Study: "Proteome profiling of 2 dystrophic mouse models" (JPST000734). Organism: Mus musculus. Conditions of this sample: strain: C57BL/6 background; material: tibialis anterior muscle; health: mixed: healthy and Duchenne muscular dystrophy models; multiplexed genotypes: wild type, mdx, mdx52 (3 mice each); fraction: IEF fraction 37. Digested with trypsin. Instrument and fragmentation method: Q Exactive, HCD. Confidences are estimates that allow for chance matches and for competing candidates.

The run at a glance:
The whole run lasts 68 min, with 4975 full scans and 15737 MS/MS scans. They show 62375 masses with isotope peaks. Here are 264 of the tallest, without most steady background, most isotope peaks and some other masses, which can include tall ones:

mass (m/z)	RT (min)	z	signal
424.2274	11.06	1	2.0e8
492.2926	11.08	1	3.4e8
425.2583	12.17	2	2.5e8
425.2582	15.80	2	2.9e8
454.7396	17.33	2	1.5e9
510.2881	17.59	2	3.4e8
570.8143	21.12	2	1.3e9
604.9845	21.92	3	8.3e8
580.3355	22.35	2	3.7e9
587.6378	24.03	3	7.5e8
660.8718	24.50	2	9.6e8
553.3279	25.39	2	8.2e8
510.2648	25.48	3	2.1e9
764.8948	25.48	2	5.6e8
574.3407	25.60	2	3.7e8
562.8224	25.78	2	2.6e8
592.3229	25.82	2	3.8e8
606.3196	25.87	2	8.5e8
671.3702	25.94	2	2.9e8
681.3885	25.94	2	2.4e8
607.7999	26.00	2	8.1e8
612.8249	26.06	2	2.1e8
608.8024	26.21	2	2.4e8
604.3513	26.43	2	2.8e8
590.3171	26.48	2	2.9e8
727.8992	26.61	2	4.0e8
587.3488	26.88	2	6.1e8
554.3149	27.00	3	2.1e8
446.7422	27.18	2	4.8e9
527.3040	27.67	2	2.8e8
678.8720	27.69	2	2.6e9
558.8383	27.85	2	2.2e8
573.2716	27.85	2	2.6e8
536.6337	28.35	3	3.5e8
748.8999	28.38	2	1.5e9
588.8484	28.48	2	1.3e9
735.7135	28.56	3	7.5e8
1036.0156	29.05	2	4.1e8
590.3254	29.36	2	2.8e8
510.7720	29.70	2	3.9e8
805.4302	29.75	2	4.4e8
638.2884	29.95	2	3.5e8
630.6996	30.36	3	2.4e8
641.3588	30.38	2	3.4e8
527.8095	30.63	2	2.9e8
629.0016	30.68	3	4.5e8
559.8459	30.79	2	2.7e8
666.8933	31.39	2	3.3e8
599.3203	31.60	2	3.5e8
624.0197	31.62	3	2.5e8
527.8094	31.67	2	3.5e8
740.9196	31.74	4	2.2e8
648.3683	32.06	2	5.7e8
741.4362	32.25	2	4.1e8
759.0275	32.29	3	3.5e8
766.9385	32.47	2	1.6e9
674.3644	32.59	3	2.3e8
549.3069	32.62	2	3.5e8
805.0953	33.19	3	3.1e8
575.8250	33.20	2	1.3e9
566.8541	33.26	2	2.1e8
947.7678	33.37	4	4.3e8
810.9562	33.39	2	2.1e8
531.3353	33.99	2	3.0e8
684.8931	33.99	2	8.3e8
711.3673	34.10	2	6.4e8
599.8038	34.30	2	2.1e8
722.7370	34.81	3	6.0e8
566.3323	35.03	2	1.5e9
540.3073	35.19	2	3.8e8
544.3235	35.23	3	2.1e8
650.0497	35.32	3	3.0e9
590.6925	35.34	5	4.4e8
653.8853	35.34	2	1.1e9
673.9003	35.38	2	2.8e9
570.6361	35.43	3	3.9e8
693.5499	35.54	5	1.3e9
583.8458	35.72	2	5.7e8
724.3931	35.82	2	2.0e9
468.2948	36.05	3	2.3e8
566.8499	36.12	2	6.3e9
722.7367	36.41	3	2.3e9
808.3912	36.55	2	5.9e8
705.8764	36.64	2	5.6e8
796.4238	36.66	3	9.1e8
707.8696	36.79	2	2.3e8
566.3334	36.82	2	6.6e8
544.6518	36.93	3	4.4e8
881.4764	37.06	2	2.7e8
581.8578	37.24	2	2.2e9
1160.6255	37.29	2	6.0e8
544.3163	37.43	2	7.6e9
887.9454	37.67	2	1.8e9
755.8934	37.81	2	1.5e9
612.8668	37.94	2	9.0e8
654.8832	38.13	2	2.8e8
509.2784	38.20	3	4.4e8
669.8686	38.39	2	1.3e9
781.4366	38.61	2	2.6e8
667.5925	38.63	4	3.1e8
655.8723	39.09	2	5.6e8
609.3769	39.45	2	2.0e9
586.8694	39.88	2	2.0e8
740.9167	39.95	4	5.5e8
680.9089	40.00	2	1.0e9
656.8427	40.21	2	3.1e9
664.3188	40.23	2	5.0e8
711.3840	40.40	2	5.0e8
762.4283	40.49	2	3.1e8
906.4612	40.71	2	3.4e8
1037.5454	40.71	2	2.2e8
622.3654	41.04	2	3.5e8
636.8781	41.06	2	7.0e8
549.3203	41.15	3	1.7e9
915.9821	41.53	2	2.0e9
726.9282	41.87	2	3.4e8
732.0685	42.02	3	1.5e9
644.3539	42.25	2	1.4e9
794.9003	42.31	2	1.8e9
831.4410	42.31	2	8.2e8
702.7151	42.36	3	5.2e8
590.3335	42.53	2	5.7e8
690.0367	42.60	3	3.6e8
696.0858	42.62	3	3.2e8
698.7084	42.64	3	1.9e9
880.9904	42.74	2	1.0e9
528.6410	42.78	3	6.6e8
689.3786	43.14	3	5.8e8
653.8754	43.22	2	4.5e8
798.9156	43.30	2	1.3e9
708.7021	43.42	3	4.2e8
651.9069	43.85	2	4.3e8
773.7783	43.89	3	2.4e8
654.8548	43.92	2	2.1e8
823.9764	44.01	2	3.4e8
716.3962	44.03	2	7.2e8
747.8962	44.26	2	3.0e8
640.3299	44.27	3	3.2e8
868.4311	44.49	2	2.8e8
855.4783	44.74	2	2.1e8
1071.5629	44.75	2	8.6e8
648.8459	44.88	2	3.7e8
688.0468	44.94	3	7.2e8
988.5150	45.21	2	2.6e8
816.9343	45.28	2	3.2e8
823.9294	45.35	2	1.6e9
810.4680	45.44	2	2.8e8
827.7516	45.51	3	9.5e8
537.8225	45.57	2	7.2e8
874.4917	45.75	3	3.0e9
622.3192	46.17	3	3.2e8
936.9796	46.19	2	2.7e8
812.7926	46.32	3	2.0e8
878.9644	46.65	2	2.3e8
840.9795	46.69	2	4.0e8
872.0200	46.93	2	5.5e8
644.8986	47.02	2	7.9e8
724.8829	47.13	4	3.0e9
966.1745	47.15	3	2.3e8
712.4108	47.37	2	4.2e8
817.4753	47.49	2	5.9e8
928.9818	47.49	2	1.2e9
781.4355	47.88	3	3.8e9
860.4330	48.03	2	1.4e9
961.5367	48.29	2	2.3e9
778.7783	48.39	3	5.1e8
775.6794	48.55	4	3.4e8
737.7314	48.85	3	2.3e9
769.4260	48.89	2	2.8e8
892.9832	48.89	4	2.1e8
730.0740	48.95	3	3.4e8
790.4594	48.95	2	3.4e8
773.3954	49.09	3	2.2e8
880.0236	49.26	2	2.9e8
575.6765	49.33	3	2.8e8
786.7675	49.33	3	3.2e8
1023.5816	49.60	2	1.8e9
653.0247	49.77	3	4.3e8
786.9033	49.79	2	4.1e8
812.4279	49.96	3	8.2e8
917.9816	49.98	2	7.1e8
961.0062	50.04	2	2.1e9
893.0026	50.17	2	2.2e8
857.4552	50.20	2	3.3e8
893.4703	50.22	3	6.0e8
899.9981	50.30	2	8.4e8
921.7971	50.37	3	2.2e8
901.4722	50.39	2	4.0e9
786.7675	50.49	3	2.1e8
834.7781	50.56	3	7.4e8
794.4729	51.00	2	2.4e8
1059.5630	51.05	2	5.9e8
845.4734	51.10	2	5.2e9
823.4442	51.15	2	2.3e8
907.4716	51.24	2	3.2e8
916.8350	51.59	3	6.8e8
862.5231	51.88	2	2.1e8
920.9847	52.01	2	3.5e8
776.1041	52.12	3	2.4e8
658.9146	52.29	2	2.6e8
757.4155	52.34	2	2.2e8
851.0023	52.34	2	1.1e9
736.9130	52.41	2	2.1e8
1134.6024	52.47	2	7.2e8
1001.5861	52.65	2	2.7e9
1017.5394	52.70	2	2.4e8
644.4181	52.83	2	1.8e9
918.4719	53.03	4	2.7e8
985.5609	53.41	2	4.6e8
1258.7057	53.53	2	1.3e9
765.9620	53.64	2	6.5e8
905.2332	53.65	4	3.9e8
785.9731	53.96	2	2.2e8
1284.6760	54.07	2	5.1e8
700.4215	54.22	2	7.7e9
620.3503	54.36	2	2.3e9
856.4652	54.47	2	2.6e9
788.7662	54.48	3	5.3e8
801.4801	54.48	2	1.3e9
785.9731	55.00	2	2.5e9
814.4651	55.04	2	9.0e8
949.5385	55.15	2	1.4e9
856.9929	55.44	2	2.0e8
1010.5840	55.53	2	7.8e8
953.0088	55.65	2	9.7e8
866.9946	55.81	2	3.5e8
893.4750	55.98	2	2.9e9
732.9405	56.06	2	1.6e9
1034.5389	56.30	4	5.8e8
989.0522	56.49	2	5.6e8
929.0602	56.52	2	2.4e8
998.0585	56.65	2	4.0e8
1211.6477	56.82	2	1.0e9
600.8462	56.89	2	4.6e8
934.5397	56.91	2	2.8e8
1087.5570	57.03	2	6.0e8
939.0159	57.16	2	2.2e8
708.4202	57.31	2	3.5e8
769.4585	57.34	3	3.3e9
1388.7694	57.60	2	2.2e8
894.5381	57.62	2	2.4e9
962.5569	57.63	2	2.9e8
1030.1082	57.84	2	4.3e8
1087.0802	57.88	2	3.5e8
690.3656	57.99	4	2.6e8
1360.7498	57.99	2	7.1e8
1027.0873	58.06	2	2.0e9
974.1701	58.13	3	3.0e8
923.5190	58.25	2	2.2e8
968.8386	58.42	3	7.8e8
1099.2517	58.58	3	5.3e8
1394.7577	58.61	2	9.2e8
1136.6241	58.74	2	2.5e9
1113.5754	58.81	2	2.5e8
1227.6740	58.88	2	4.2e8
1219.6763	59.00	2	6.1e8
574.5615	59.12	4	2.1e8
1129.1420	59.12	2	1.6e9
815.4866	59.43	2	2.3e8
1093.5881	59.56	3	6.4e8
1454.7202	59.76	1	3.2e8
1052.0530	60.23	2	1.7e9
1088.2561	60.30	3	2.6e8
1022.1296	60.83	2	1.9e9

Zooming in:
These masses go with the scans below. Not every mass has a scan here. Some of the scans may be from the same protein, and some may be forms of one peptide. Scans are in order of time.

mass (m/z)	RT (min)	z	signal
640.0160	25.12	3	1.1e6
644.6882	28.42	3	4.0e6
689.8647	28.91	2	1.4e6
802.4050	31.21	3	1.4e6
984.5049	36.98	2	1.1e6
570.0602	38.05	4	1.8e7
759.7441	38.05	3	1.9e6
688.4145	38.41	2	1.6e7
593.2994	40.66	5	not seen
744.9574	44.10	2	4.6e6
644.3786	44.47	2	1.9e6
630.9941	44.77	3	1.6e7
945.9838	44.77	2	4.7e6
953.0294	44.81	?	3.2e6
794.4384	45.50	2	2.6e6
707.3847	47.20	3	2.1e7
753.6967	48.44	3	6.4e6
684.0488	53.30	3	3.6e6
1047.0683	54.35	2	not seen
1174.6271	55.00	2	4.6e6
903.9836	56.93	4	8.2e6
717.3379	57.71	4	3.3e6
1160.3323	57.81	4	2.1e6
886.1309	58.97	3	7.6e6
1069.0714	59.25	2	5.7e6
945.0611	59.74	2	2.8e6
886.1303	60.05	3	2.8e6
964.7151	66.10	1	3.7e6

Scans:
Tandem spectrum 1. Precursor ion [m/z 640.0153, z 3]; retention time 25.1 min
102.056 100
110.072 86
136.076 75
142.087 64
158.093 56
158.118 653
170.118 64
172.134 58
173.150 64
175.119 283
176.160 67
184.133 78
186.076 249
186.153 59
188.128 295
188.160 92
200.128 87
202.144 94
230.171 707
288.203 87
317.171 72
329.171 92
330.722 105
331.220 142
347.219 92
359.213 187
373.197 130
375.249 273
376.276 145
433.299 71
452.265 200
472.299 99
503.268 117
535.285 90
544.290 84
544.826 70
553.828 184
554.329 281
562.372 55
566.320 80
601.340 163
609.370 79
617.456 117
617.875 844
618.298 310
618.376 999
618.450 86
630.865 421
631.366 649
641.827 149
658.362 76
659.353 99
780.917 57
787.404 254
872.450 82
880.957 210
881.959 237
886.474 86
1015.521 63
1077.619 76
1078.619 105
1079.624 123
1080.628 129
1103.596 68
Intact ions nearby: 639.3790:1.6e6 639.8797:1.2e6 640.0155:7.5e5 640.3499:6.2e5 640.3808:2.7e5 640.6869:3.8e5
Peptide call: (+229.16)-ELEGEVENEQK(+229.16)R [confident]
From: Myosin-1 (Myh1, Q5SX40) (or a close relative)
Identified fragments:
* 102.056 = immonium E
* 158.093 = y1-NH3
* 175.119 = y1
* 230.171 = tag ion
* 330.722 = y3^2
* 331.220 = a1
* 359.213 = b1
* 452.265 = y5^2
* 472.299 = b2
* 566.320 = y7^2
* 601.340 = b3
* 658.362 = b4
* 659.353 = y9^2
* 787.404 = b5
* 886.474 = b6
* 1015.521 = b7

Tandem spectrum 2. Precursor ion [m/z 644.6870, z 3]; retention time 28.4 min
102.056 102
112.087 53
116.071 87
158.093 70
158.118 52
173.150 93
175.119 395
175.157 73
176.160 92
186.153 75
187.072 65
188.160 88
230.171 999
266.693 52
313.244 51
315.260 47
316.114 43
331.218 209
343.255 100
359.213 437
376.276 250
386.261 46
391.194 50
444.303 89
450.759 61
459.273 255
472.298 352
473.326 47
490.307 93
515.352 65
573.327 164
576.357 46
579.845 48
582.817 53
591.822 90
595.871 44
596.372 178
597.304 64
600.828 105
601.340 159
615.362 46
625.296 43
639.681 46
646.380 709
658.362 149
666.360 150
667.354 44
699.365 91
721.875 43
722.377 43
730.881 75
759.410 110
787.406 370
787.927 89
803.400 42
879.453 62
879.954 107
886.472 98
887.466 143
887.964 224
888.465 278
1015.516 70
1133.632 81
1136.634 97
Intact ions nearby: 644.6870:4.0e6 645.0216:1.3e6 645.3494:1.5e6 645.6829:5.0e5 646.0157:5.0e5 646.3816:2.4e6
Relative to scan 1, the neutral mass is about 14.02 Da heavier. Recurring here: scan 1's b1, b2, b3, b4, b5, b6, b7 and y1. Moved by the same mass, divided by the ion's charge: scan 1's y5^2 to 459.273, y7^2 to 573.327, y9^2 to 666.360.
Peptide call: (+229.16)-ELEGEVENE(+14.02)QK(+229.16)R [probable]
From: Myosin-1 (Myh1, Q5SX40) (or a close relative)
Identified fragments:
* 102.056 = immonium E
* 112.087 = immonium R-NH3
* 158.093 = y1-NH3
* 175.119 = y1
* 230.171 = tag ion
* 266.693 = y2^2
* 316.114 = internal EGE
* 331.218 = a1
* 359.213 = b1
* 444.303 = a2
* 450.759 = y5-NH3^2
* 459.273 = y5^2
* 472.298 = b2
* 515.352 = y2-NH3
* 573.327 = y7^2
* 601.340 = b3
* 658.362 = b4
* 666.360 = y9^2
* 721.875 = y10-H2O^2
* 722.377 = y10-H2O^2+i
* 730.881 = y10^2
* 759.410 = a5
* 787.406 = b5
* 886.472 = b6
* 1015.516 = b7

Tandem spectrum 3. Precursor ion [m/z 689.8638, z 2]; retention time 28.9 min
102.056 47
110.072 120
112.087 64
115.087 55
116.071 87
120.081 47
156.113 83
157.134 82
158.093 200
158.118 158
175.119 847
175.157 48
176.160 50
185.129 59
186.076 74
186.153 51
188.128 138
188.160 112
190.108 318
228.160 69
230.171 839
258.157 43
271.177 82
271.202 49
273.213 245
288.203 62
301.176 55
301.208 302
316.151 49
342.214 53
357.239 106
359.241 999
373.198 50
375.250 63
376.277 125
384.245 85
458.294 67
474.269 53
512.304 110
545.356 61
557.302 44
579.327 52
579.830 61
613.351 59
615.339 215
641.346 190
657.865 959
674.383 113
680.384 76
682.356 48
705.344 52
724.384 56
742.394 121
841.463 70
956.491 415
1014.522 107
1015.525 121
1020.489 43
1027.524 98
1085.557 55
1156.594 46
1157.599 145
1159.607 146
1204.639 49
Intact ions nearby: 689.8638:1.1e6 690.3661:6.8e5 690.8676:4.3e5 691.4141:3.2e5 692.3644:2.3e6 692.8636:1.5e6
Peptide call: (+229.16)-AM(+15.99)QETVDALR [confident]
From: Kinesin-like protein KIF21A (Kif21a, Q9QXL2)
Identified fragments:
* 102.056 = immonium E
* 112.087 = immonium R-NH3
* 158.093 = y1-NH3
* 175.119 = y1
* 230.171 = tag ion
* 271.177 = y2-NH3
* 273.213 = a1
* 288.203 = y2
* 301.208 = b1
* 316.151 = internal TVD
* 342.214 = y3-NH3
* 359.241 = y3
* 384.245 = b2-CH4SO
* 474.269 = y4
* 512.304 = b3-CH4SO
* 641.346 = b4-CH4SO
* 657.865 = p-CH4SO^2
* 674.383 = y6
* 705.344 = b4
* 742.394 = b5-CH4SO
* 841.463 = b6-CH4SO
* 956.491 = b7-CH4SO
* 1014.522 = y9-CH4SO
* 1015.525 = y9-CH4SO+i
* 1020.489 = b7
* 1027.524 = b8-CH4SO

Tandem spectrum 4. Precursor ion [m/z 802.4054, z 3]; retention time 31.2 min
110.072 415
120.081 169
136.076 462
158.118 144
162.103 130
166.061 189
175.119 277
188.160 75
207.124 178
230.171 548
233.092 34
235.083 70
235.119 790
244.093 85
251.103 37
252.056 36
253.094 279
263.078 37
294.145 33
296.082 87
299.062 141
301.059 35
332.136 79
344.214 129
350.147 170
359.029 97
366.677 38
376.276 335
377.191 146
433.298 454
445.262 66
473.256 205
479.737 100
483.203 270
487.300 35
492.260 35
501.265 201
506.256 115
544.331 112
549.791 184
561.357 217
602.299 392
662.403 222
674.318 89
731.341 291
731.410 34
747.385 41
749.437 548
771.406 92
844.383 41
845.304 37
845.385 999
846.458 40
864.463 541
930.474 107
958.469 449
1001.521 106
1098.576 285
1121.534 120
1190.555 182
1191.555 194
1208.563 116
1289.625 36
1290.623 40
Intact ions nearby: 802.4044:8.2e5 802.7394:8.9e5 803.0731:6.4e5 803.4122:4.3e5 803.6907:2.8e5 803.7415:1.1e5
Peptide call: (+229.16)-NEEENIYSVPHDSTQGK(+229.16) [confident]
From: Rho GTPase-activating protein 35 (Arhgap35, Q91YM2)
Identified fragments:
* 110.072 = immonium H
* 136.076 = immonium Y
* 207.124 = internal PH-CO
* 230.171 = tag ion
* 233.092 = internal YS-H2O
* 235.119 = internal PH
* 244.093 = internal EN
* 251.103 = internal YS
* 253.094 = internal HD
* 344.214 = b1
* 350.147 = internal PHD
* 376.276 = y1
* 433.298 = y2
* 445.262 = a2
* 473.256 = b2
* 492.260 = y7-H2O^2
* 501.265 = y7^2
* 544.331 = y3-NH3
* 549.791 = y8^2
* 561.357 = y3
* 602.299 = b3
* 662.403 = y4
* 731.341 = b4
* 749.437 = y5
* 845.385 = b5
* 846.458 = y6-H2O
* 864.463 = y6
* 930.474 = a6
* 958.469 = b6
* 1001.521 = y7
* 1098.576 = y8
* 1121.534 = b7
* 1190.555 = b8-H2O
* 1191.555 = b8-H2O+i
* 1208.563 = b8
* 1289.625 = b9-H2O
* 1290.623 = b9-H2O+i

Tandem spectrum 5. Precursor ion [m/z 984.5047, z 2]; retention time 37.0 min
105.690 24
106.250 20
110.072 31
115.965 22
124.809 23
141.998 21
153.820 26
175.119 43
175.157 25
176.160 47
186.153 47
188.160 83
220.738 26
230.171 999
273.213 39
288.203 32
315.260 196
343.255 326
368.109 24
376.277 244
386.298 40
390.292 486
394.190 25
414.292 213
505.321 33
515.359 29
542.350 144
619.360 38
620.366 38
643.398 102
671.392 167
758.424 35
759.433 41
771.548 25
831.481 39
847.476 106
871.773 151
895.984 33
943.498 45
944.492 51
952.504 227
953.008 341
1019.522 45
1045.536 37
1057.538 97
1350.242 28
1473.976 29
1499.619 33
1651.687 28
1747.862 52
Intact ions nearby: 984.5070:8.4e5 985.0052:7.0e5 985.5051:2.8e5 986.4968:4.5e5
Peptide call: no reliable match

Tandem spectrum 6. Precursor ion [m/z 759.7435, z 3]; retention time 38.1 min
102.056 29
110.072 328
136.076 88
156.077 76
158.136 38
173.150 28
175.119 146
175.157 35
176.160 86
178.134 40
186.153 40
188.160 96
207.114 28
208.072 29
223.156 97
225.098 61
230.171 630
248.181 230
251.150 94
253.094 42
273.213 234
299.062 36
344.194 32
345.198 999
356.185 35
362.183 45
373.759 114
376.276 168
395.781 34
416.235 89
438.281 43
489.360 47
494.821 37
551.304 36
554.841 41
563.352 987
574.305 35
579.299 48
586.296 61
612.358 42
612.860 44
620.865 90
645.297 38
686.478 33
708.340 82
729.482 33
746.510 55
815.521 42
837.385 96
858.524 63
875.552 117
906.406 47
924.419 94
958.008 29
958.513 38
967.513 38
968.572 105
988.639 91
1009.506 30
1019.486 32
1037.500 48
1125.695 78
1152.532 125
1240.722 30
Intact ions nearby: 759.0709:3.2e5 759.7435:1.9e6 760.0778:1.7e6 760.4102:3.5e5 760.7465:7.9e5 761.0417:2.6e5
Peptide call: (+229.16)-N(+0.98)AYEESLDHLETLK(+229.16)R [confident]
From: Myosin-1 (Myh1, Q5SX40)
Identified fragments:
* 102.056 = immonium E
* 110.072 = immonium H
* 136.076 = immonium Y
* 175.119 = y1
* 223.156 = internal HL-CO
* 225.098 = internal DH-CO
* 230.171 = tag ion
* 251.150 = internal HL
* 253.094 = internal DH
* 345.198 = b1
* 373.759 = y4^2
* 416.235 = b2
* 438.281 = y5^2
* 494.821 = y6^2
* 551.304 = a3
* 554.841 = y7-NH3^2
* 563.352 = y7^2
* 579.299 = b3
* 612.358 = y8-NH3^2
* 612.860 = y8-NH3^2+i
* 620.865 = y8^2
* 645.297 = b9^2
* 708.340 = b4
* 729.482 = y4-NH3
* 746.510 = y4
* 837.385 = b5
* 858.524 = y5-NH3
* 875.552 = y5
* 906.406 = b6-H2O
* 924.419 = b6
* 958.008 = y14-H2O^2
* 958.513 = y14-H2O^2+i
* 988.639 = y6
* 1009.506 = a7
* 1019.486 = b7-H2O
* 1037.500 = b7
* 1125.695 = y7
* 1152.532 = b8
* 1240.722 = y8

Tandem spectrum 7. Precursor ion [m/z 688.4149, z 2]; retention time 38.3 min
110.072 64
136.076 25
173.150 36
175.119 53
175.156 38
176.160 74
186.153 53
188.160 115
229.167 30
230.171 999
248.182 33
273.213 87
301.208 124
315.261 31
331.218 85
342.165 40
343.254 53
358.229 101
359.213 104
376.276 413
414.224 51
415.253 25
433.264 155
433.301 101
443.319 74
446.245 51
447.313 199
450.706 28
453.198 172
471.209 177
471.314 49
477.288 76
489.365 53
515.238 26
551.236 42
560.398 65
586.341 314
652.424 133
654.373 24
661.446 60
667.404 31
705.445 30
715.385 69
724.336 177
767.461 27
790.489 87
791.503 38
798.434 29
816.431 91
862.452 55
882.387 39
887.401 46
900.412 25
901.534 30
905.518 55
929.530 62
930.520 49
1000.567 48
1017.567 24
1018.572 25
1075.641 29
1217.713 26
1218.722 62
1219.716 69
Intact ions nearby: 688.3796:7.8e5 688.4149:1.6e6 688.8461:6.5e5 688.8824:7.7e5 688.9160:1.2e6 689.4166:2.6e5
Peptide call: (+229.16)-AGLDETIAK(+229.16) [confident]
From: Myosin-1 (Myh1, Q5SX40) (or a close relative)
Identified fragments:
* 230.171 = tag ion
* 273.213 = a1
* 301.208 = b1
* 358.229 = b2
* 376.276 = y1
* 443.319 = a3
* 447.313 = y2
* 471.314 = b3
* 560.398 = y3
* 586.341 = b4
* 661.446 = y4
* 715.385 = b5
* 790.489 = y5
* 816.431 = b6
* 905.518 = y6

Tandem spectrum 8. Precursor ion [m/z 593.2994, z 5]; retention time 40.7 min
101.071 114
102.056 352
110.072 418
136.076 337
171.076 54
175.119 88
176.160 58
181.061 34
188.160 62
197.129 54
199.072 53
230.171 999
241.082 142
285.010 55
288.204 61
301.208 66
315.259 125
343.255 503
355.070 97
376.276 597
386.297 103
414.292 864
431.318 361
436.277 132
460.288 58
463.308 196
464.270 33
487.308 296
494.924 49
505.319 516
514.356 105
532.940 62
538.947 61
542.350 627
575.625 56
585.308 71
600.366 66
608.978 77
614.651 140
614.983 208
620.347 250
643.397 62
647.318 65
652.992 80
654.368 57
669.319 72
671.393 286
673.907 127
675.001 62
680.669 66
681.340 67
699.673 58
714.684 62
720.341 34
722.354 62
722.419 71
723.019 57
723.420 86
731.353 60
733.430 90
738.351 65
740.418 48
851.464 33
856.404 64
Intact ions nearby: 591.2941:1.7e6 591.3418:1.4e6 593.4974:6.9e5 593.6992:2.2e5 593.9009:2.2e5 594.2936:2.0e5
Peptide call: (+229.16)-LAQESTM(+15.99)DVENDK(+229.16)QQLDEK(+229.16) with a calcium ion in place of two protons (+37.947 Da) (unlocalised) [probable]
From: Myosin-1 (Myh1, Q5SX40)
Identified fragments:
* 101.071 = immonium Q
* 102.056 = immonium E
* 230.171 = tag ion
* 315.259 = a1
* 343.255 = b1
* 376.276 = y1
* 386.297 = a2
* 414.292 = b2
* 487.308 = y2-H2O
* 505.319 = y2
* 514.356 = a3
* 542.350 = b3
* 614.651 = y11^3
* 614.983 = y11^3+i
* 620.347 = y3
* 643.397 = a4
* 652.992 = y12^3
* 654.368 = b4-NH3
* 671.393 = b4
* 673.907 = y7^2
* 722.419 = y8-H2O^2
* 733.430 = y4
* 740.418 = b5-H2O

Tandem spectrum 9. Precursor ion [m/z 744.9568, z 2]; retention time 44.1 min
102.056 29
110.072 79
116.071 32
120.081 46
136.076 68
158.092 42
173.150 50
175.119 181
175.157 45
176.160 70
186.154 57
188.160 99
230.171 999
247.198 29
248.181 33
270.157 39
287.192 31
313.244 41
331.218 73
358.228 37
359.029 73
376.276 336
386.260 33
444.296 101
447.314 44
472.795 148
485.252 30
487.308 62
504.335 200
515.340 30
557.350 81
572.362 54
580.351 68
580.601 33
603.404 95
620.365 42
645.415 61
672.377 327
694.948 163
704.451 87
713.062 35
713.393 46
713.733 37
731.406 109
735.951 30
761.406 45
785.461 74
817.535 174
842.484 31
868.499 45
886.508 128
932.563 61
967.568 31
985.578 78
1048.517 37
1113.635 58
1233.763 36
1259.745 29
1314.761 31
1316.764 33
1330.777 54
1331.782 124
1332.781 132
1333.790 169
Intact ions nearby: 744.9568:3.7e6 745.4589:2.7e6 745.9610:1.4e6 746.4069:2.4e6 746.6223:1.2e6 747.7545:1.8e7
Peptide call: (+229.16)-VK(+100.02)DLTVQK(+229.16) [probable]
From: Aspartate--tRNA ligase, cytoplasmic (Dars1, Q922B2)
Identified fragments:
* 230.171 = tag ion
* 376.276 = y1
* 487.308 = y2-NH3
* 504.335 = y2
* 557.350 = b2
* 603.404 = y3
* 672.377 = b3
* 704.451 = y4
* 735.951 = p-H2O^2
* 785.461 = b4
* 817.535 = y5
* 868.499 = b5-H2O
* 886.508 = b5
* 932.563 = y6
* 967.568 = b6-H2O
* 985.578 = b6
* 1113.635 = b7

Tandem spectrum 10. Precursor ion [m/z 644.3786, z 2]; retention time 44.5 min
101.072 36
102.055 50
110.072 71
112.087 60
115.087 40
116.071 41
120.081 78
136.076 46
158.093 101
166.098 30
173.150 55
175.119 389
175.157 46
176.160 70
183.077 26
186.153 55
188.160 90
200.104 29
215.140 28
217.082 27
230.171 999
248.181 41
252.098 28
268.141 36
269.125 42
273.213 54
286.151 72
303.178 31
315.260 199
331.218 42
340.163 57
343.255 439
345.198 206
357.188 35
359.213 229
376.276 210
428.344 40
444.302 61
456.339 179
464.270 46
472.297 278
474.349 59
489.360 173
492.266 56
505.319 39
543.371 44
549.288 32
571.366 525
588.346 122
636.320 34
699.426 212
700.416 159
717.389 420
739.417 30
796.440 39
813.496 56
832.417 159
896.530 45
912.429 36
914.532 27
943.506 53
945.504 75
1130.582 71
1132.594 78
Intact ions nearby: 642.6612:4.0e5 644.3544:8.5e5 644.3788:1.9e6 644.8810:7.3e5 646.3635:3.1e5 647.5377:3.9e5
Peptide call: (+229.16)-LIN(+0.98)ELTAQR [confident]
From: Myosin-1 (Myh1, Q5SX40) (or a close relative)
Identified fragments:
* 101.072 = immonium Q
* 102.055 = immonium E
* 112.087 = immonium R-NH3
* 158.093 = y1-NH3
* 175.119 = y1
* 200.104 = internal AQ
* 215.140 = internal LT
* 230.171 = tag ion
* 286.151 = y2-NH3
* 303.178 = y2
* 315.260 = a1
* 343.255 = b1
* 357.188 = y3-NH3
* 428.344 = a2
* 456.339 = b2
* 543.371 = a3
* 571.366 = b3
* 588.346 = y5
* 717.389 = y6
* 813.496 = b5
* 832.417 = y7
* 896.530 = b6-H2O
* 945.504 = y8

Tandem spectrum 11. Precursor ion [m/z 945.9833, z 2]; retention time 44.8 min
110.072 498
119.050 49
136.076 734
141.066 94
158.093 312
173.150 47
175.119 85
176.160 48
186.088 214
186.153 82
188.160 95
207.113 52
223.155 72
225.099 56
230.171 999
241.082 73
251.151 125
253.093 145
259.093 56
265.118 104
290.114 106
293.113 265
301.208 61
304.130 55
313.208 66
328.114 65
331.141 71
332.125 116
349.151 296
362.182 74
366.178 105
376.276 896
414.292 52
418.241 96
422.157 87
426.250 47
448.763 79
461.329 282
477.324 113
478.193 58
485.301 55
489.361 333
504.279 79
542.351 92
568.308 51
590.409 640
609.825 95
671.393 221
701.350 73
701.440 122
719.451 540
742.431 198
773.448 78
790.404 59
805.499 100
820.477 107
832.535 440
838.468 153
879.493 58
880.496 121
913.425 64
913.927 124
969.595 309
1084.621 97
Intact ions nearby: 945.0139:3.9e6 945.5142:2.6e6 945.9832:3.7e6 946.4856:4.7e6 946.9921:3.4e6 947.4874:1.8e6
Peptide call: NAYEESLDHLETLK(+229.16) [confident]
From: Myosin-1 (Myh1, Q5SX40)
Identified fragments:
* 110.072 = immonium H
* 136.076 = immonium Y
* 158.093 = a2
* 186.088 = b2
* 223.155 = internal HL-CO
* 225.099 = internal DH-CO
* 230.171 = tag ion
* 241.082 = internal EE-H2O
* 251.151 = internal HL
* 253.093 = internal DH
* 259.093 = internal EE
* 265.118 = internal YE-CO
* 293.113 = internal YE
* 331.141 = b3-H2O
* 332.125 = b3-NH3
* 349.151 = b3
* 366.178 = internal LDH
* 376.276 = y1
* 422.157 = internal YEE
* 478.193 = b4
* 489.361 = y2
* 590.409 = y3
* 701.440 = y4-H2O
* 719.451 = y4
* 832.535 = y5
* 969.595 = y6
* 1084.621 = y7

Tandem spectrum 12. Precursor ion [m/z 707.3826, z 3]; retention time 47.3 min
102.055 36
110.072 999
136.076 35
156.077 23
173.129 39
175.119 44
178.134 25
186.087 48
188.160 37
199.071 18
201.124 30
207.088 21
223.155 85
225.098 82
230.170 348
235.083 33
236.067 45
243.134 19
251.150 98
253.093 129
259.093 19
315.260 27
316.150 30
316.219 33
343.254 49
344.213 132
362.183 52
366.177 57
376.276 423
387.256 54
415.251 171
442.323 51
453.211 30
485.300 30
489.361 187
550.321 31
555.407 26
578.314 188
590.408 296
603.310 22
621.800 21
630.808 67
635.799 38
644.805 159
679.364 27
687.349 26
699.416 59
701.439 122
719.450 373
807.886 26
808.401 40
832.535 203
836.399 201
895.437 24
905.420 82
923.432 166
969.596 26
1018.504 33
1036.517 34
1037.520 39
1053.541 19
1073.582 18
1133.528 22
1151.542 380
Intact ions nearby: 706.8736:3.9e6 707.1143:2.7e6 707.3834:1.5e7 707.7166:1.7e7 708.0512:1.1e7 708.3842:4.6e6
Relative to scan 11, the neutral mass is about 229.17 Da heavier. The peaks in common include that scan's y1, y2, y3, y4, y5 and y6. Moved by the same mass: scan 11's b2 to 415.251, b3 to 578.314.
Peptide call: (+229.16)-NAYEESLDHLETLK(+229.16) [confident]
From: Myosin-1 (Myh1, Q5SX40)
Identified fragments:
* 102.055 = immonium E
* 110.072 = immonium H
* 136.076 = immonium Y
* 173.129 = internal SL-CO
* 201.124 = internal SL
* 223.155 = internal HL-CO
* 225.098 = internal DH-CO
* 230.170 = tag ion
* 243.134 = internal LE
* 251.150 = internal HL
* 253.093 = internal DH
* 259.093 = internal EE
* 316.150 = internal SLD
* 316.219 = a1
* 344.213 = b1
* 366.177 = internal LDH
* 376.276 = y1
* 387.256 = a2
* 415.251 = b2
* 453.211 = internal SLDH
* 485.300 = y6^2
* 489.361 = y2
* 550.321 = a3
* 578.314 = b3
* 590.408 = y3
* 635.799 = b9-H2O^2
* 644.805 = b9^2
* 701.439 = y4-H2O
* 719.450 = y4
* 807.886 = b12-NH3^2
* 808.401 = a5
* 832.535 = y5
* 836.399 = b5
* 895.437 = a6
* 905.420 = b6-H2O
* 923.432 = b6
* 969.596 = y6
* 1018.504 = b7-H2O
* 1036.517 = b7
* 1037.520 = b7+i
* 1133.528 = b8-H2O
* 1151.542 = b8

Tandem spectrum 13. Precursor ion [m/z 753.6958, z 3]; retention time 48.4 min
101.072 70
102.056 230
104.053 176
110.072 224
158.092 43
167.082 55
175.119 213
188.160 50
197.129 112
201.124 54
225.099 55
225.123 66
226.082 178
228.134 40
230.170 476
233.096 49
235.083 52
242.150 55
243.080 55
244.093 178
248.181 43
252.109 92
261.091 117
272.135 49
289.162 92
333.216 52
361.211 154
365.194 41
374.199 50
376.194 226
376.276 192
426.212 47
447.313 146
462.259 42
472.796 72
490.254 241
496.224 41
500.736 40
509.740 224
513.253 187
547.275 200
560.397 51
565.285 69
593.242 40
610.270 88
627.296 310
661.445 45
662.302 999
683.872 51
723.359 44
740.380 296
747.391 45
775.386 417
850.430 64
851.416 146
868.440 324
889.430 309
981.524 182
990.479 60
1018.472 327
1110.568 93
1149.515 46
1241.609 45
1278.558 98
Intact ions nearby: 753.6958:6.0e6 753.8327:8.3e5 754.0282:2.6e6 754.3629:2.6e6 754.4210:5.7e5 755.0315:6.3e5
Peptide call: (+229.16)-MEGDLNEMEIQLNHSNR [confident]
From: Myosin-1 (Myh1, Q5SX40) (or a close relative)
Identified fragments:
* 101.072 = immonium Q
* 102.056 = immonium E
* 104.053 = immonium M
* 110.072 = immonium H
* 158.092 = y1-NH3
* 175.119 = y1
* 225.099 = internal HS
* 226.082 = internal NE-H2O
* 228.134 = internal LN
* 230.170 = tag ion
* 233.096 = internal EM-CO
* 242.150 = internal IQ
* 243.080 = internal EM-H2O
* 244.093 = internal NE
* 252.109 = internal NH
* 261.091 = internal EM
* 272.135 = y2-NH3
* 289.162 = y2
* 333.216 = a1
* 361.211 = b1
* 365.194 = internal LNH
* 376.194 = y3
* 426.212 = y7-NH3^2
* 462.259 = a2
* 490.254 = b2
* 496.224 = y4-NH3
* 513.253 = y4
* 547.275 = b3
* 610.270 = y5-NH3
* 627.296 = y5
* 662.302 = b4
* 723.359 = y6-NH3
* 740.380 = y6
* 747.391 = a5
* 775.386 = b5
* 850.430 = y7-H2O
* 851.416 = y7-NH3
* 868.440 = y7
* 889.430 = b6
* 981.524 = y8
* 990.479 = a7
* 1018.472 = b7
* 1110.568 = y9
* 1149.515 = b8
* 1241.609 = y10
* 1278.558 = b9

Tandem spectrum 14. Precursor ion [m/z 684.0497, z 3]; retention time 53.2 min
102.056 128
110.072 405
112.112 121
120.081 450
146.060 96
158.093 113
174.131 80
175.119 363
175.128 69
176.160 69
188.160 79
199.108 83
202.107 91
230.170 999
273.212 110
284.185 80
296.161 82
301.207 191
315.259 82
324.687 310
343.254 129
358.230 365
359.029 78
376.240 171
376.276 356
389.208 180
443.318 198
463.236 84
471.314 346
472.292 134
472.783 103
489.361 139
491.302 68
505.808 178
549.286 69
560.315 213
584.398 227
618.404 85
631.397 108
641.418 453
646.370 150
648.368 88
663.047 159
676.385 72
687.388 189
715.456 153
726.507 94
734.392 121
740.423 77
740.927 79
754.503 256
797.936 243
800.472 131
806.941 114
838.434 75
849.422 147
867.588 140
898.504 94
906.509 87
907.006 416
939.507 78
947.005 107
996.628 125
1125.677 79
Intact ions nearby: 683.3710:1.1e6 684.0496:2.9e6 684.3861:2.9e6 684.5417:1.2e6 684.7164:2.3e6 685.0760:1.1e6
Peptide call: (+229.16)-AGLLGLLEEM(+31.99)RDDK(+229.16) [probable]
From: Myosin-1 (Myh1, Q5SX40) (or a close relative)
Identified fragments:
* 102.056 = immonium E
* 230.170 = tag ion
* 273.212 = a1
* 301.207 = b1
* 358.230 = b2
* 376.276 = y1
* 443.318 = a3
* 463.236 = y5^2
* 471.314 = b3
* 491.302 = y2
* 584.398 = b4
* 641.418 = b5
* 726.507 = a6
* 754.503 = b6
* 867.588 = b7
* 996.628 = b8
* 1125.677 = b9

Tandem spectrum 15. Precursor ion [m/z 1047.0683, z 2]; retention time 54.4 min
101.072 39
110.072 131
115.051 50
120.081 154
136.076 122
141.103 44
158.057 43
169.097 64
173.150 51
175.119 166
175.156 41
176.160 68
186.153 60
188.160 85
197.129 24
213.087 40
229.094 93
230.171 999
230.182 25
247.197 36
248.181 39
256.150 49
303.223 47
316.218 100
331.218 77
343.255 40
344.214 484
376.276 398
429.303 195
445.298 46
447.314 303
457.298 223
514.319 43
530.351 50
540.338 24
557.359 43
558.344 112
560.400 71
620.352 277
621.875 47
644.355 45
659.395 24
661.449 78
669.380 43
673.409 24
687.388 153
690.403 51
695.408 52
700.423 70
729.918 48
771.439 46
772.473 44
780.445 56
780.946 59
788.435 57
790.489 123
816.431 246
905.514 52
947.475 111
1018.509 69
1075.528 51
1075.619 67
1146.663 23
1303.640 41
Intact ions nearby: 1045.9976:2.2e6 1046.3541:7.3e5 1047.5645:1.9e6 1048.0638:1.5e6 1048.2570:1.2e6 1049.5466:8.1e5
Relative to scan 7, the neutral mass is about 717.31 Da heavier. The peaks in common include scan 7's y1, y2, y3, y4, y5 and y6. Moved by the same mass: scan 7's b1 to 1018.509 (b7 here), b2 to 1075.528 (b8 here), b4 to 1303.640 (b10 here).
Peptide call: (+229.16)-NLTEEMAGLDETIAK(+229.16) [confident]
From: Myosin-1 (Myh1, Q5SX40) (or a close relative)
Identified fragments:
* 230.171 = tag ion
* 316.218 = a1
* 344.214 = b1
* 376.276 = y1
* 429.303 = a2
* 447.314 = y2
* 457.298 = b2
* 530.351 = a3
* 540.338 = b3-H2O
* 558.344 = b3
* 560.400 = y3
* 659.395 = a4
* 661.449 = y4
* 669.380 = b4-H2O
* 687.388 = b4
* 772.473 = y5-H2O
* 788.435 = a5
* 790.489 = y5
* 816.431 = b5
* 905.514 = y6
* 947.475 = b6
* 1018.509 = b7
* 1075.528 = b8
* 1075.619 = y8
* 1146.663 = y9
* 1303.640 = b10

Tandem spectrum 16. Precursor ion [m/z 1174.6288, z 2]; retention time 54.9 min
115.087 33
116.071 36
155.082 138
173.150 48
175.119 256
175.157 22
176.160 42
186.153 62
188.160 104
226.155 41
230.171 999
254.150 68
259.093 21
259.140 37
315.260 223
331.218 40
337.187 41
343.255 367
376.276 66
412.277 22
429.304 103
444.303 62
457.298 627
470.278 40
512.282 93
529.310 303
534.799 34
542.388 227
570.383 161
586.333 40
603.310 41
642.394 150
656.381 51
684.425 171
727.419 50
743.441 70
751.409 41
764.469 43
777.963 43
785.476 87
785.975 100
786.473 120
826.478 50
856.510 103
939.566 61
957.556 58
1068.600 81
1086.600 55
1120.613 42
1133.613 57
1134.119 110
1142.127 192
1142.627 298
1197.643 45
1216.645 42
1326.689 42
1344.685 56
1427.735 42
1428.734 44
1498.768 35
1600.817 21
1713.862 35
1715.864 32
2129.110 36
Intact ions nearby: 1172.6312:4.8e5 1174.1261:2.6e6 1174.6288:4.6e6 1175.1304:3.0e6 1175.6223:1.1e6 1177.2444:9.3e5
Peptide call: (+229.16)-LNINTATEEELM(+15.99)TLPGVTR selected as M+1 [confident]
From: Endonuclease/exonuclease/phosphatase family domain-containing protein 1 (Eepd1, Q3TGW2)
Identified fragments:
* 155.082 = internal PG
* 175.119 = y1
* 230.171 = tag ion
* 254.150 = internal PGV
* 259.093 = internal EE
* 259.140 = y2-NH3
* 315.260 = a1
* 343.255 = b1
* 429.304 = a2
* 457.298 = b2
* 512.282 = y5-NH3
* 529.310 = y5
* 542.388 = a3
* 570.383 = b3
* 642.394 = y6
* 684.425 = b4
* 743.441 = y7
* 785.476 = b5
* 786.473 = b5+i
* 826.478 = y8-CH4SO
* 856.510 = b6
* 939.566 = y9-CH4SO
* 957.556 = b7
* 1068.600 = b8-H2O
* 1086.600 = b8
* 1142.127 = p-CH4SO^2
* 1142.627 = p-CH4SO^2+i
* 1197.643 = b9-H2O
* 1326.689 = y12-CH4SO
* 1344.685 = b10
* 1427.735 = y13-CH4SO
* 1428.734 = y13-CH4SO+i
* 1498.768 = y14-CH4SO
* 1713.862 = y16-CH4SO

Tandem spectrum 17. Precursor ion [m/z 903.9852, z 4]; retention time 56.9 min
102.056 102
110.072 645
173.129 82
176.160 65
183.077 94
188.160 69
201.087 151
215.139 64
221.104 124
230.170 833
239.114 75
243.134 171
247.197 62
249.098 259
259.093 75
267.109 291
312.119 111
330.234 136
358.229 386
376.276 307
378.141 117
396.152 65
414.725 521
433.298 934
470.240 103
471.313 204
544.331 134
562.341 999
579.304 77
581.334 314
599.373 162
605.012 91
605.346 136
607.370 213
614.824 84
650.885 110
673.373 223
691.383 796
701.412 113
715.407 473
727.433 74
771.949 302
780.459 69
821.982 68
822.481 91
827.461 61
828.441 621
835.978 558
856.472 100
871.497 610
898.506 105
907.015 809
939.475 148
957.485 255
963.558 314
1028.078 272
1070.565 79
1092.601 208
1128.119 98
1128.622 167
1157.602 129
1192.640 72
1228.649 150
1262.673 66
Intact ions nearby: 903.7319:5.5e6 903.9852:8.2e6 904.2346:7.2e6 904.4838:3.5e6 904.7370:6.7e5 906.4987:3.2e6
Peptide call: (+229.16)-QIEQEK(+229.16)SELQAALEEAEASLEHEEGK(+229.16) [probable]
From: Myosin-1 (Myh1, Q5SX40)
Identified fragments:
* 102.056 = immonium E
* 110.072 = immonium H
* 183.077 = internal EA-H2O
* 201.087 = internal EA
* 215.139 = internal IE-CO
* 230.170 = tag ion
* 239.114 = internal EH-CO
* 243.134 = internal IE
* 249.098 = internal EH-H2O
* 259.093 = internal EE
* 267.109 = internal EH
* 330.234 = a1
* 358.229 = b1
* 376.276 = y1
* 378.141 = internal EHE-H2O
* 396.152 = internal EHE
* 414.725 = y5^2
* 433.298 = y2
* 470.240 = y6-H2O^2
* 471.313 = b2
* 544.331 = y3-H2O
* 562.341 = y3
* 579.304 = y8^2
* 614.824 = y9^2
* 673.373 = y4-H2O
* 691.383 = y4
* 827.461 = b10-H2O^2
* 828.441 = y5
* 898.506 = b12-H2O^2
* 939.475 = y6-H2O
* 957.485 = y6
* 1070.565 = y7
* 1128.622 = b16^2
* 1157.602 = y8
* 1228.649 = y9

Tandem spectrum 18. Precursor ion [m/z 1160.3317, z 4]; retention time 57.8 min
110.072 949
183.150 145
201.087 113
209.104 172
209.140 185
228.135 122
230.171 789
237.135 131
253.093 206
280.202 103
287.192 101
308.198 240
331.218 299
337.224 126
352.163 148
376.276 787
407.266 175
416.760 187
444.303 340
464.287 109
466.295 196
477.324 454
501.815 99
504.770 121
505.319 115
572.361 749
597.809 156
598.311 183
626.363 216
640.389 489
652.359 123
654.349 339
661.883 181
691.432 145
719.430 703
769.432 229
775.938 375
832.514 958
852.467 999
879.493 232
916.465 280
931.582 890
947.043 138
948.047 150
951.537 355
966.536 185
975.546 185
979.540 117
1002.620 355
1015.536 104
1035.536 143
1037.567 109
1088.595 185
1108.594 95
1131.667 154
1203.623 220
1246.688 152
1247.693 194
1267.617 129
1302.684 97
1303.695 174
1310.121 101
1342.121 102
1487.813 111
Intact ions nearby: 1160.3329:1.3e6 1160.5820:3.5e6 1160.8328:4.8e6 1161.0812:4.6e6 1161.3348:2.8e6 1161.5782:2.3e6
Peptide call: (+229.16)-TLQFIVAEDGSC(+57.02)GM(+15.99)VYEHAAAEGPPIVALVDHVM(+15.99)EYTK(+229.16) [probable]
From: Carnitine O-acetyltransferase (Crat, P47934)
Identified fragments:
* 110.072 = immonium H
* 201.087 = internal AE
* 209.104 = internal HA
* 209.140 = internal HV-CO
* 230.171 = tag ion
* 237.135 = internal HV
* 253.093 = internal DH
* 308.198 = internal PPI
* 331.218 = b1
* 352.163 = internal VDH
* 376.276 = y1
* 407.266 = internal PPIV
* 444.303 = b2
* 477.324 = y2
* 572.361 = b3
* 640.389 = y3
* 691.432 = a4
* 719.430 = b4
* 769.432 = y4
* 832.514 = b5
* 852.467 = y5-CH4SO
* 916.465 = y5
* 931.582 = b6
* 951.537 = y6-CH4SO
* 1002.620 = b7
* 1015.536 = y6
* 1088.595 = y7-CH4SO
* 1131.667 = b8
* 1203.623 = y8-CH4SO
* 1246.688 = b9
* 1247.693 = b9+i
* 1267.617 = y8
* 1302.684 = y22-H2O^2

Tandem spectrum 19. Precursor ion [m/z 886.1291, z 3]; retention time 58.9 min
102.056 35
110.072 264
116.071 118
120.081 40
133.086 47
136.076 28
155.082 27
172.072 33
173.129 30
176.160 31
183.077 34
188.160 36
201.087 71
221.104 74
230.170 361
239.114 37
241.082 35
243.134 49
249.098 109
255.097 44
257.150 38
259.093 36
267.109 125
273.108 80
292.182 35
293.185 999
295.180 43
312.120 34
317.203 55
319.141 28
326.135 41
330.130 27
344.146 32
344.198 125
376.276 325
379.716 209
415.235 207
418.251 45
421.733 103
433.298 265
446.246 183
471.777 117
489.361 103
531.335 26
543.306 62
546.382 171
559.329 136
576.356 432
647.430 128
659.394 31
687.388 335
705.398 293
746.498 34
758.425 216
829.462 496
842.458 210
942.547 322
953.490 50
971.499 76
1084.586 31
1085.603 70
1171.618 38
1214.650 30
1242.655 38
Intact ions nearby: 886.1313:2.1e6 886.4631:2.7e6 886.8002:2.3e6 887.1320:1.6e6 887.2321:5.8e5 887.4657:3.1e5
Peptide call: (+229.16)-SELQAALE(+14.02)EAEASLEHEE(+14.02)GK(+229.16) [probable]
From: Myosin-1 (Myh1, Q5SX40)
Identified fragments:
* 102.056 = immonium E
* 110.072 = immonium H
* 183.077 = internal EA-H2O
* 201.087 = internal EA
* 230.170 = tag ion
* 239.114 = internal EH-CO
* 243.134 = internal EL
* 249.098 = internal EH-H2O
* 255.097 = internal E(+14.02)E-H2O
* 257.150 = internal LE(+14.02)
* 267.109 = internal EH
* 273.108 = internal E(+14.02)E
* 312.120 = internal EAE-H2O
* 317.203 = b1
* 326.135 = internal E(+14.02)EA-H2O
* 330.130 = internal EAE
* 344.146 = internal E(+14.02)EA
* 344.198 = y4-H2O^2
* 376.276 = y1
* 418.251 = a2
* 421.733 = y5^2
* 433.298 = y2
* 446.246 = b2
* 531.335 = a3
* 559.329 = b3
* 576.356 = y3
* 659.394 = a4
* 687.388 = b4
* 705.398 = y4
* 758.425 = b5
* 829.462 = b6
* 842.458 = y5
* 942.547 = b7
* 953.490 = y6-H2O
* 971.499 = y6
* 1084.586 = y7
* 1085.603 = b8
* 1171.618 = y8
* 1214.650 = b9
* 1242.655 = y9

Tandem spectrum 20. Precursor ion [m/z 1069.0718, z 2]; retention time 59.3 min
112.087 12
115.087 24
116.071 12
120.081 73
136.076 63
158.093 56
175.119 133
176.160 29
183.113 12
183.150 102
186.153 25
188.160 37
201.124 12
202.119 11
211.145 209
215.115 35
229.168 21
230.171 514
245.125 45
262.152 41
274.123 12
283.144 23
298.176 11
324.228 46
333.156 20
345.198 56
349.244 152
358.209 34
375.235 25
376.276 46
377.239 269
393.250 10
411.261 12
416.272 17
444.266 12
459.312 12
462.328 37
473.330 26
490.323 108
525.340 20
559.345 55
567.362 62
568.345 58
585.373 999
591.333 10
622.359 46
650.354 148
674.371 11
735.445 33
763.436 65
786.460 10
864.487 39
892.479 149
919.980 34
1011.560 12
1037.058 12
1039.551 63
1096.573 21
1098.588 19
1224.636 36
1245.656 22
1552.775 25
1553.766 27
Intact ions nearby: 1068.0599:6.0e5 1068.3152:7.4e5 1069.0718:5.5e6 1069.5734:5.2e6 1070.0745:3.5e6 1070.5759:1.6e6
Peptide call: (+229.16)-FLC(+57.02)LEFGQVNDPLISR [confident]
From: 2-methoxy-6-polyprenyl-1,4-benzoquinol methylase, mitochondrial (Coq5, Q9CXI0)
Identified fragments:
* 112.087 = immonium R-NH3
* 120.081 = immonium F
* 158.093 = y1-NH3
* 175.119 = y1
* 183.113 = internal IS-H2O
* 183.150 = internal PL-CO
* 201.124 = internal IS
* 211.145 = internal PL
* 230.171 = tag ion
* 245.125 = y2-NH3
* 262.152 = y2
* 274.123 = internal LC(+57.02)
* 324.228 = internal PLI
* 333.156 = internal FGQ
* 349.244 = a1
* 358.209 = y3-NH3
* 375.235 = y3
* 377.239 = b1
* 411.261 = internal PLIS
* 462.328 = a2
* 490.323 = b2
* 567.362 = y5-H2O
* 568.345 = y5-NH3
* 585.373 = y5
* 622.359 = a3
* 650.354 = b3
* 735.445 = a4
* 763.436 = b4
* 864.487 = a5
* 892.479 = b5
* 1011.560 = a6
* 1039.551 = b6
* 1096.573 = b7
* 1098.588 = y10
* 1224.636 = b8
* 1245.656 = y11
* 1552.775 = b11
* 1553.766 = b11+i

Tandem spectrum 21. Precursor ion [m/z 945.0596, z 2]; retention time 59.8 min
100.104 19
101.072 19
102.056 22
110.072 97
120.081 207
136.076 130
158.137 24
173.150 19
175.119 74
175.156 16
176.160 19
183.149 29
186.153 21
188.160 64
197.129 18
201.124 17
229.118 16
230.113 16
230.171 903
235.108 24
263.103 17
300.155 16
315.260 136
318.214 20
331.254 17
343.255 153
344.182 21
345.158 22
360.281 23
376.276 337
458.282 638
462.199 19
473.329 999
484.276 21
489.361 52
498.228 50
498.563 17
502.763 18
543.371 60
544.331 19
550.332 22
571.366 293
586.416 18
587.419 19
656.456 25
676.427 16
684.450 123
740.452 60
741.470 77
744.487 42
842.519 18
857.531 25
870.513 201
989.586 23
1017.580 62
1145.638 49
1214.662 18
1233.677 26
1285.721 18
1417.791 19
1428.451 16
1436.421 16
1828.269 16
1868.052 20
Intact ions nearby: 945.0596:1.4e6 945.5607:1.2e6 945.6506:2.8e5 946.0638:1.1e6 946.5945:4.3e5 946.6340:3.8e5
Peptide call: (+229.16)-IDLLGEFQSALPK(+229.16) [confident]
From: Interferon-stimulated 20 kDa exonuclease-like 2 (Isg20l2, Q3U1G5)
Identified fragments:
* 101.072 = immonium Q
* 102.056 = immonium E
* 120.081 = immonium F
* 201.124 = internal DL-CO
* 229.118 = internal DL
* 230.171 = tag ion
* 300.155 = internal LGE
* 315.260 = a1
* 343.255 = b1
* 376.276 = y1
* 458.282 = b2
* 462.199 = internal GEFQ
* 473.329 = y2
* 543.371 = a3
* 571.366 = b3
* 586.416 = y3
* 656.456 = a4
* 684.450 = b4
* 741.470 = b5
* 744.487 = y5
* 842.519 = a6
* 870.513 = b6
* 989.586 = a7
* 1017.580 = b7
* 1145.638 = b8
* 1214.662 = b9-H2O

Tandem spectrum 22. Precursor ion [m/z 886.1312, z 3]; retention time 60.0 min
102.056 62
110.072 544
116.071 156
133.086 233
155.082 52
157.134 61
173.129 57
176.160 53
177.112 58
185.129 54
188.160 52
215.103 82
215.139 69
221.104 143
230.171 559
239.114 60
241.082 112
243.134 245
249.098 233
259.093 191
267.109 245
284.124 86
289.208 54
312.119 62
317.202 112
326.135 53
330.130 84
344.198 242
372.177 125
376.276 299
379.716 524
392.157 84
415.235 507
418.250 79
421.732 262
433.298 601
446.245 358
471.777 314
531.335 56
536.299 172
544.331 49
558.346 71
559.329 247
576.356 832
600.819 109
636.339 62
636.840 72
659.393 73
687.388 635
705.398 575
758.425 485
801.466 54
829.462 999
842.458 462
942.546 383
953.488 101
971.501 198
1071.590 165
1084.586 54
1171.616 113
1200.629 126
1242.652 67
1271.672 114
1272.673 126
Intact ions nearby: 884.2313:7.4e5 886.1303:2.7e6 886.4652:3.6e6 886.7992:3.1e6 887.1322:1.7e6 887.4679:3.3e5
The same precursor as scan 19. A modification may sit on another residue here, which would move the fragments between the two sites. Recurring here: scan 19's y3, y4, y5, y5^2, y6, y7, y8 and y9.
Peptide call: (+229.16)-SELQAALEEAE(+14.02)ASLEHEE(+14.02)GK(+229.16) [probable]
From: Myosin-1 (Myh1, Q5SX40)
Identified fragments:
* 102.056 = immonium E
* 110.072 = immonium H
* 157.134 = internal AL-CO
* 185.129 = internal AL
* 215.103 = internal AE(+14.02)
* 215.139 = internal EL-CO
* 230.171 = tag ion
* 239.114 = internal EH-CO
* 241.082 = internal EE-H2O
* 243.134 = internal EL
* 249.098 = internal EH-H2O
* 259.093 = internal EE
* 267.109 = internal EH
* 289.208 = a1
* 312.119 = internal EEA-H2O
* 317.202 = b1
* 330.130 = internal EEA
* 344.198 = y4-H2O^2
* 372.177 = internal LEE
* 376.276 = y1
* 418.250 = a2
* 421.732 = y5^2
* 433.298 = y2
* 446.245 = b2
* 531.335 = a3
* 558.346 = y3-H2O
* 559.329 = b3
* 576.356 = y3
* 659.393 = a4
* 687.388 = b4
* 705.398 = y4
* 758.425 = b5
* 801.466 = a6
* 829.462 = b6
* 842.458 = y5
* 942.546 = b7
* 953.488 = y6-H2O
* 971.501 = y6
* 1071.590 = b8
* 1084.586 = y7
* 1171.616 = y8
* 1200.629 = b9
* 1242.652 = y9
* 1271.672 = b10
* 1272.673 = b10+i

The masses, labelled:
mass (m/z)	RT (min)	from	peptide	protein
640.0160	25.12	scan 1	(+229.16)-ELEGEVENEQK(+229.16)R	Myh1 (or a close relative)
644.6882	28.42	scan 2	(+229.16)-ELEGEVENE(+14.02)QK(+229.16)R	Myh1 (or a close relative)
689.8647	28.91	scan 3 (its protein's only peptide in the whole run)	(+229.16)-AM(+15.99)QETVDALR	Kif21a (rests on one peptide)
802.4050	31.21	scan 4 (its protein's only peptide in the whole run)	(+229.16)-NEEENIYSVPHDSTQGK(+229.16)	Arhgap35 (rests on one peptide)
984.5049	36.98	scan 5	unknown	-
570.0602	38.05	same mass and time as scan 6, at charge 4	(+229.16)-N(+0.98)AYEESLDHLETLK(+229.16)R	Myh1
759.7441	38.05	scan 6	(+229.16)-N(+0.98)AYEESLDHLETLK(+229.16)R	Myh1
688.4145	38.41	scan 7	(+229.16)-AGLDETIAK(+229.16)	Myh1 (or a close relative)
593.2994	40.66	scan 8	(+229.16)-LAQESTM(+15.99)DVENDK(+229.16)QQLDEK(+229.16) and a calcium ion in place of two protons (+37.947 Da), position not fixed by the fragments	Myh1
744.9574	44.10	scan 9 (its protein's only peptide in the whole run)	(+229.16)-VK(+100.02)DLTVQK(+229.16)	Dars1 (rests on one peptide)
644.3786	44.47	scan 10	(+229.16)-LIN(+0.98)ELTAQR	Myh1 (or a close relative)
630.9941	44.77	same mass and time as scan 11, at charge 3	NAYEESLDHLETLK(+229.16)	Myh1
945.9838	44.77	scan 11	NAYEESLDHLETLK(+229.16)	Myh1
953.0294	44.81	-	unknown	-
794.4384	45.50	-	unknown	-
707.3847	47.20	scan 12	(+229.16)-NAYEESLDHLETLK(+229.16)	Myh1
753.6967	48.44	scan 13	(+229.16)-MEGDLNEMEIQLNHSNR	Myh1 (or a close relative)
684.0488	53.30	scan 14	(+229.16)-AGLLGLLEEM(+31.99)RDDK(+229.16)	Myh1 (or a close relative)
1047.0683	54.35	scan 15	(+229.16)-NLTEEMAGLDETIAK(+229.16)	Myh1 (or a close relative)
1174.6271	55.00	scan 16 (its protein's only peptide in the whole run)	(+229.16)-LNINTATEEELM(+15.99)TLPGVTR selected as M+1	Eepd1 (rests on one peptide)
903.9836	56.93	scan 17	(+229.16)-QIEQEK(+229.16)SELQAALEEAEASLEHEEGK(+229.16)	Myh1
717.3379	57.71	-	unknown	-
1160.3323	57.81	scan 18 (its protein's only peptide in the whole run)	(+229.16)-TLQFIVAEDGSC(+57.02)GM(+15.99)VYEHAAAEGPPIVALVDHVM(+15.99)EYTK(+229.16)	Crat (rests on one peptide)
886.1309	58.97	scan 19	(+229.16)-SELQAALE(+14.02)EAEASLEHEE(+14.02)GK(+229.16)	Myh1
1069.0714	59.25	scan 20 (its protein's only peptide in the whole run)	(+229.16)-FLC(+57.02)LEFGQVNDPLISR	Coq5 (rests on one peptide)
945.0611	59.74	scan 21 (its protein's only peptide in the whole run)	(+229.16)-IDLLGEFQSALPK(+229.16)	Isg20l2 (rests on one peptide)
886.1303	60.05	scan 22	(+229.16)-SELQAALEEAE(+14.02)ASLEHEE(+14.02)GK(+229.16)	Myh1
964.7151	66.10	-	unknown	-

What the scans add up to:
- Scans 1, 2, 6, 7, 8, 10, 11, 12, 13, 14, 15, 17, 19 and 22: 11 peptides of Myosin-1 (Myh1, Q5SX40). These scans cover residues 774-787, 984-998, 1068-1086, 1276-1284, 1493-1507, 1539-1564, 1625-1641 and 1828-1839 of its 1942 residues. 6 of the peptides could also come from a close relative.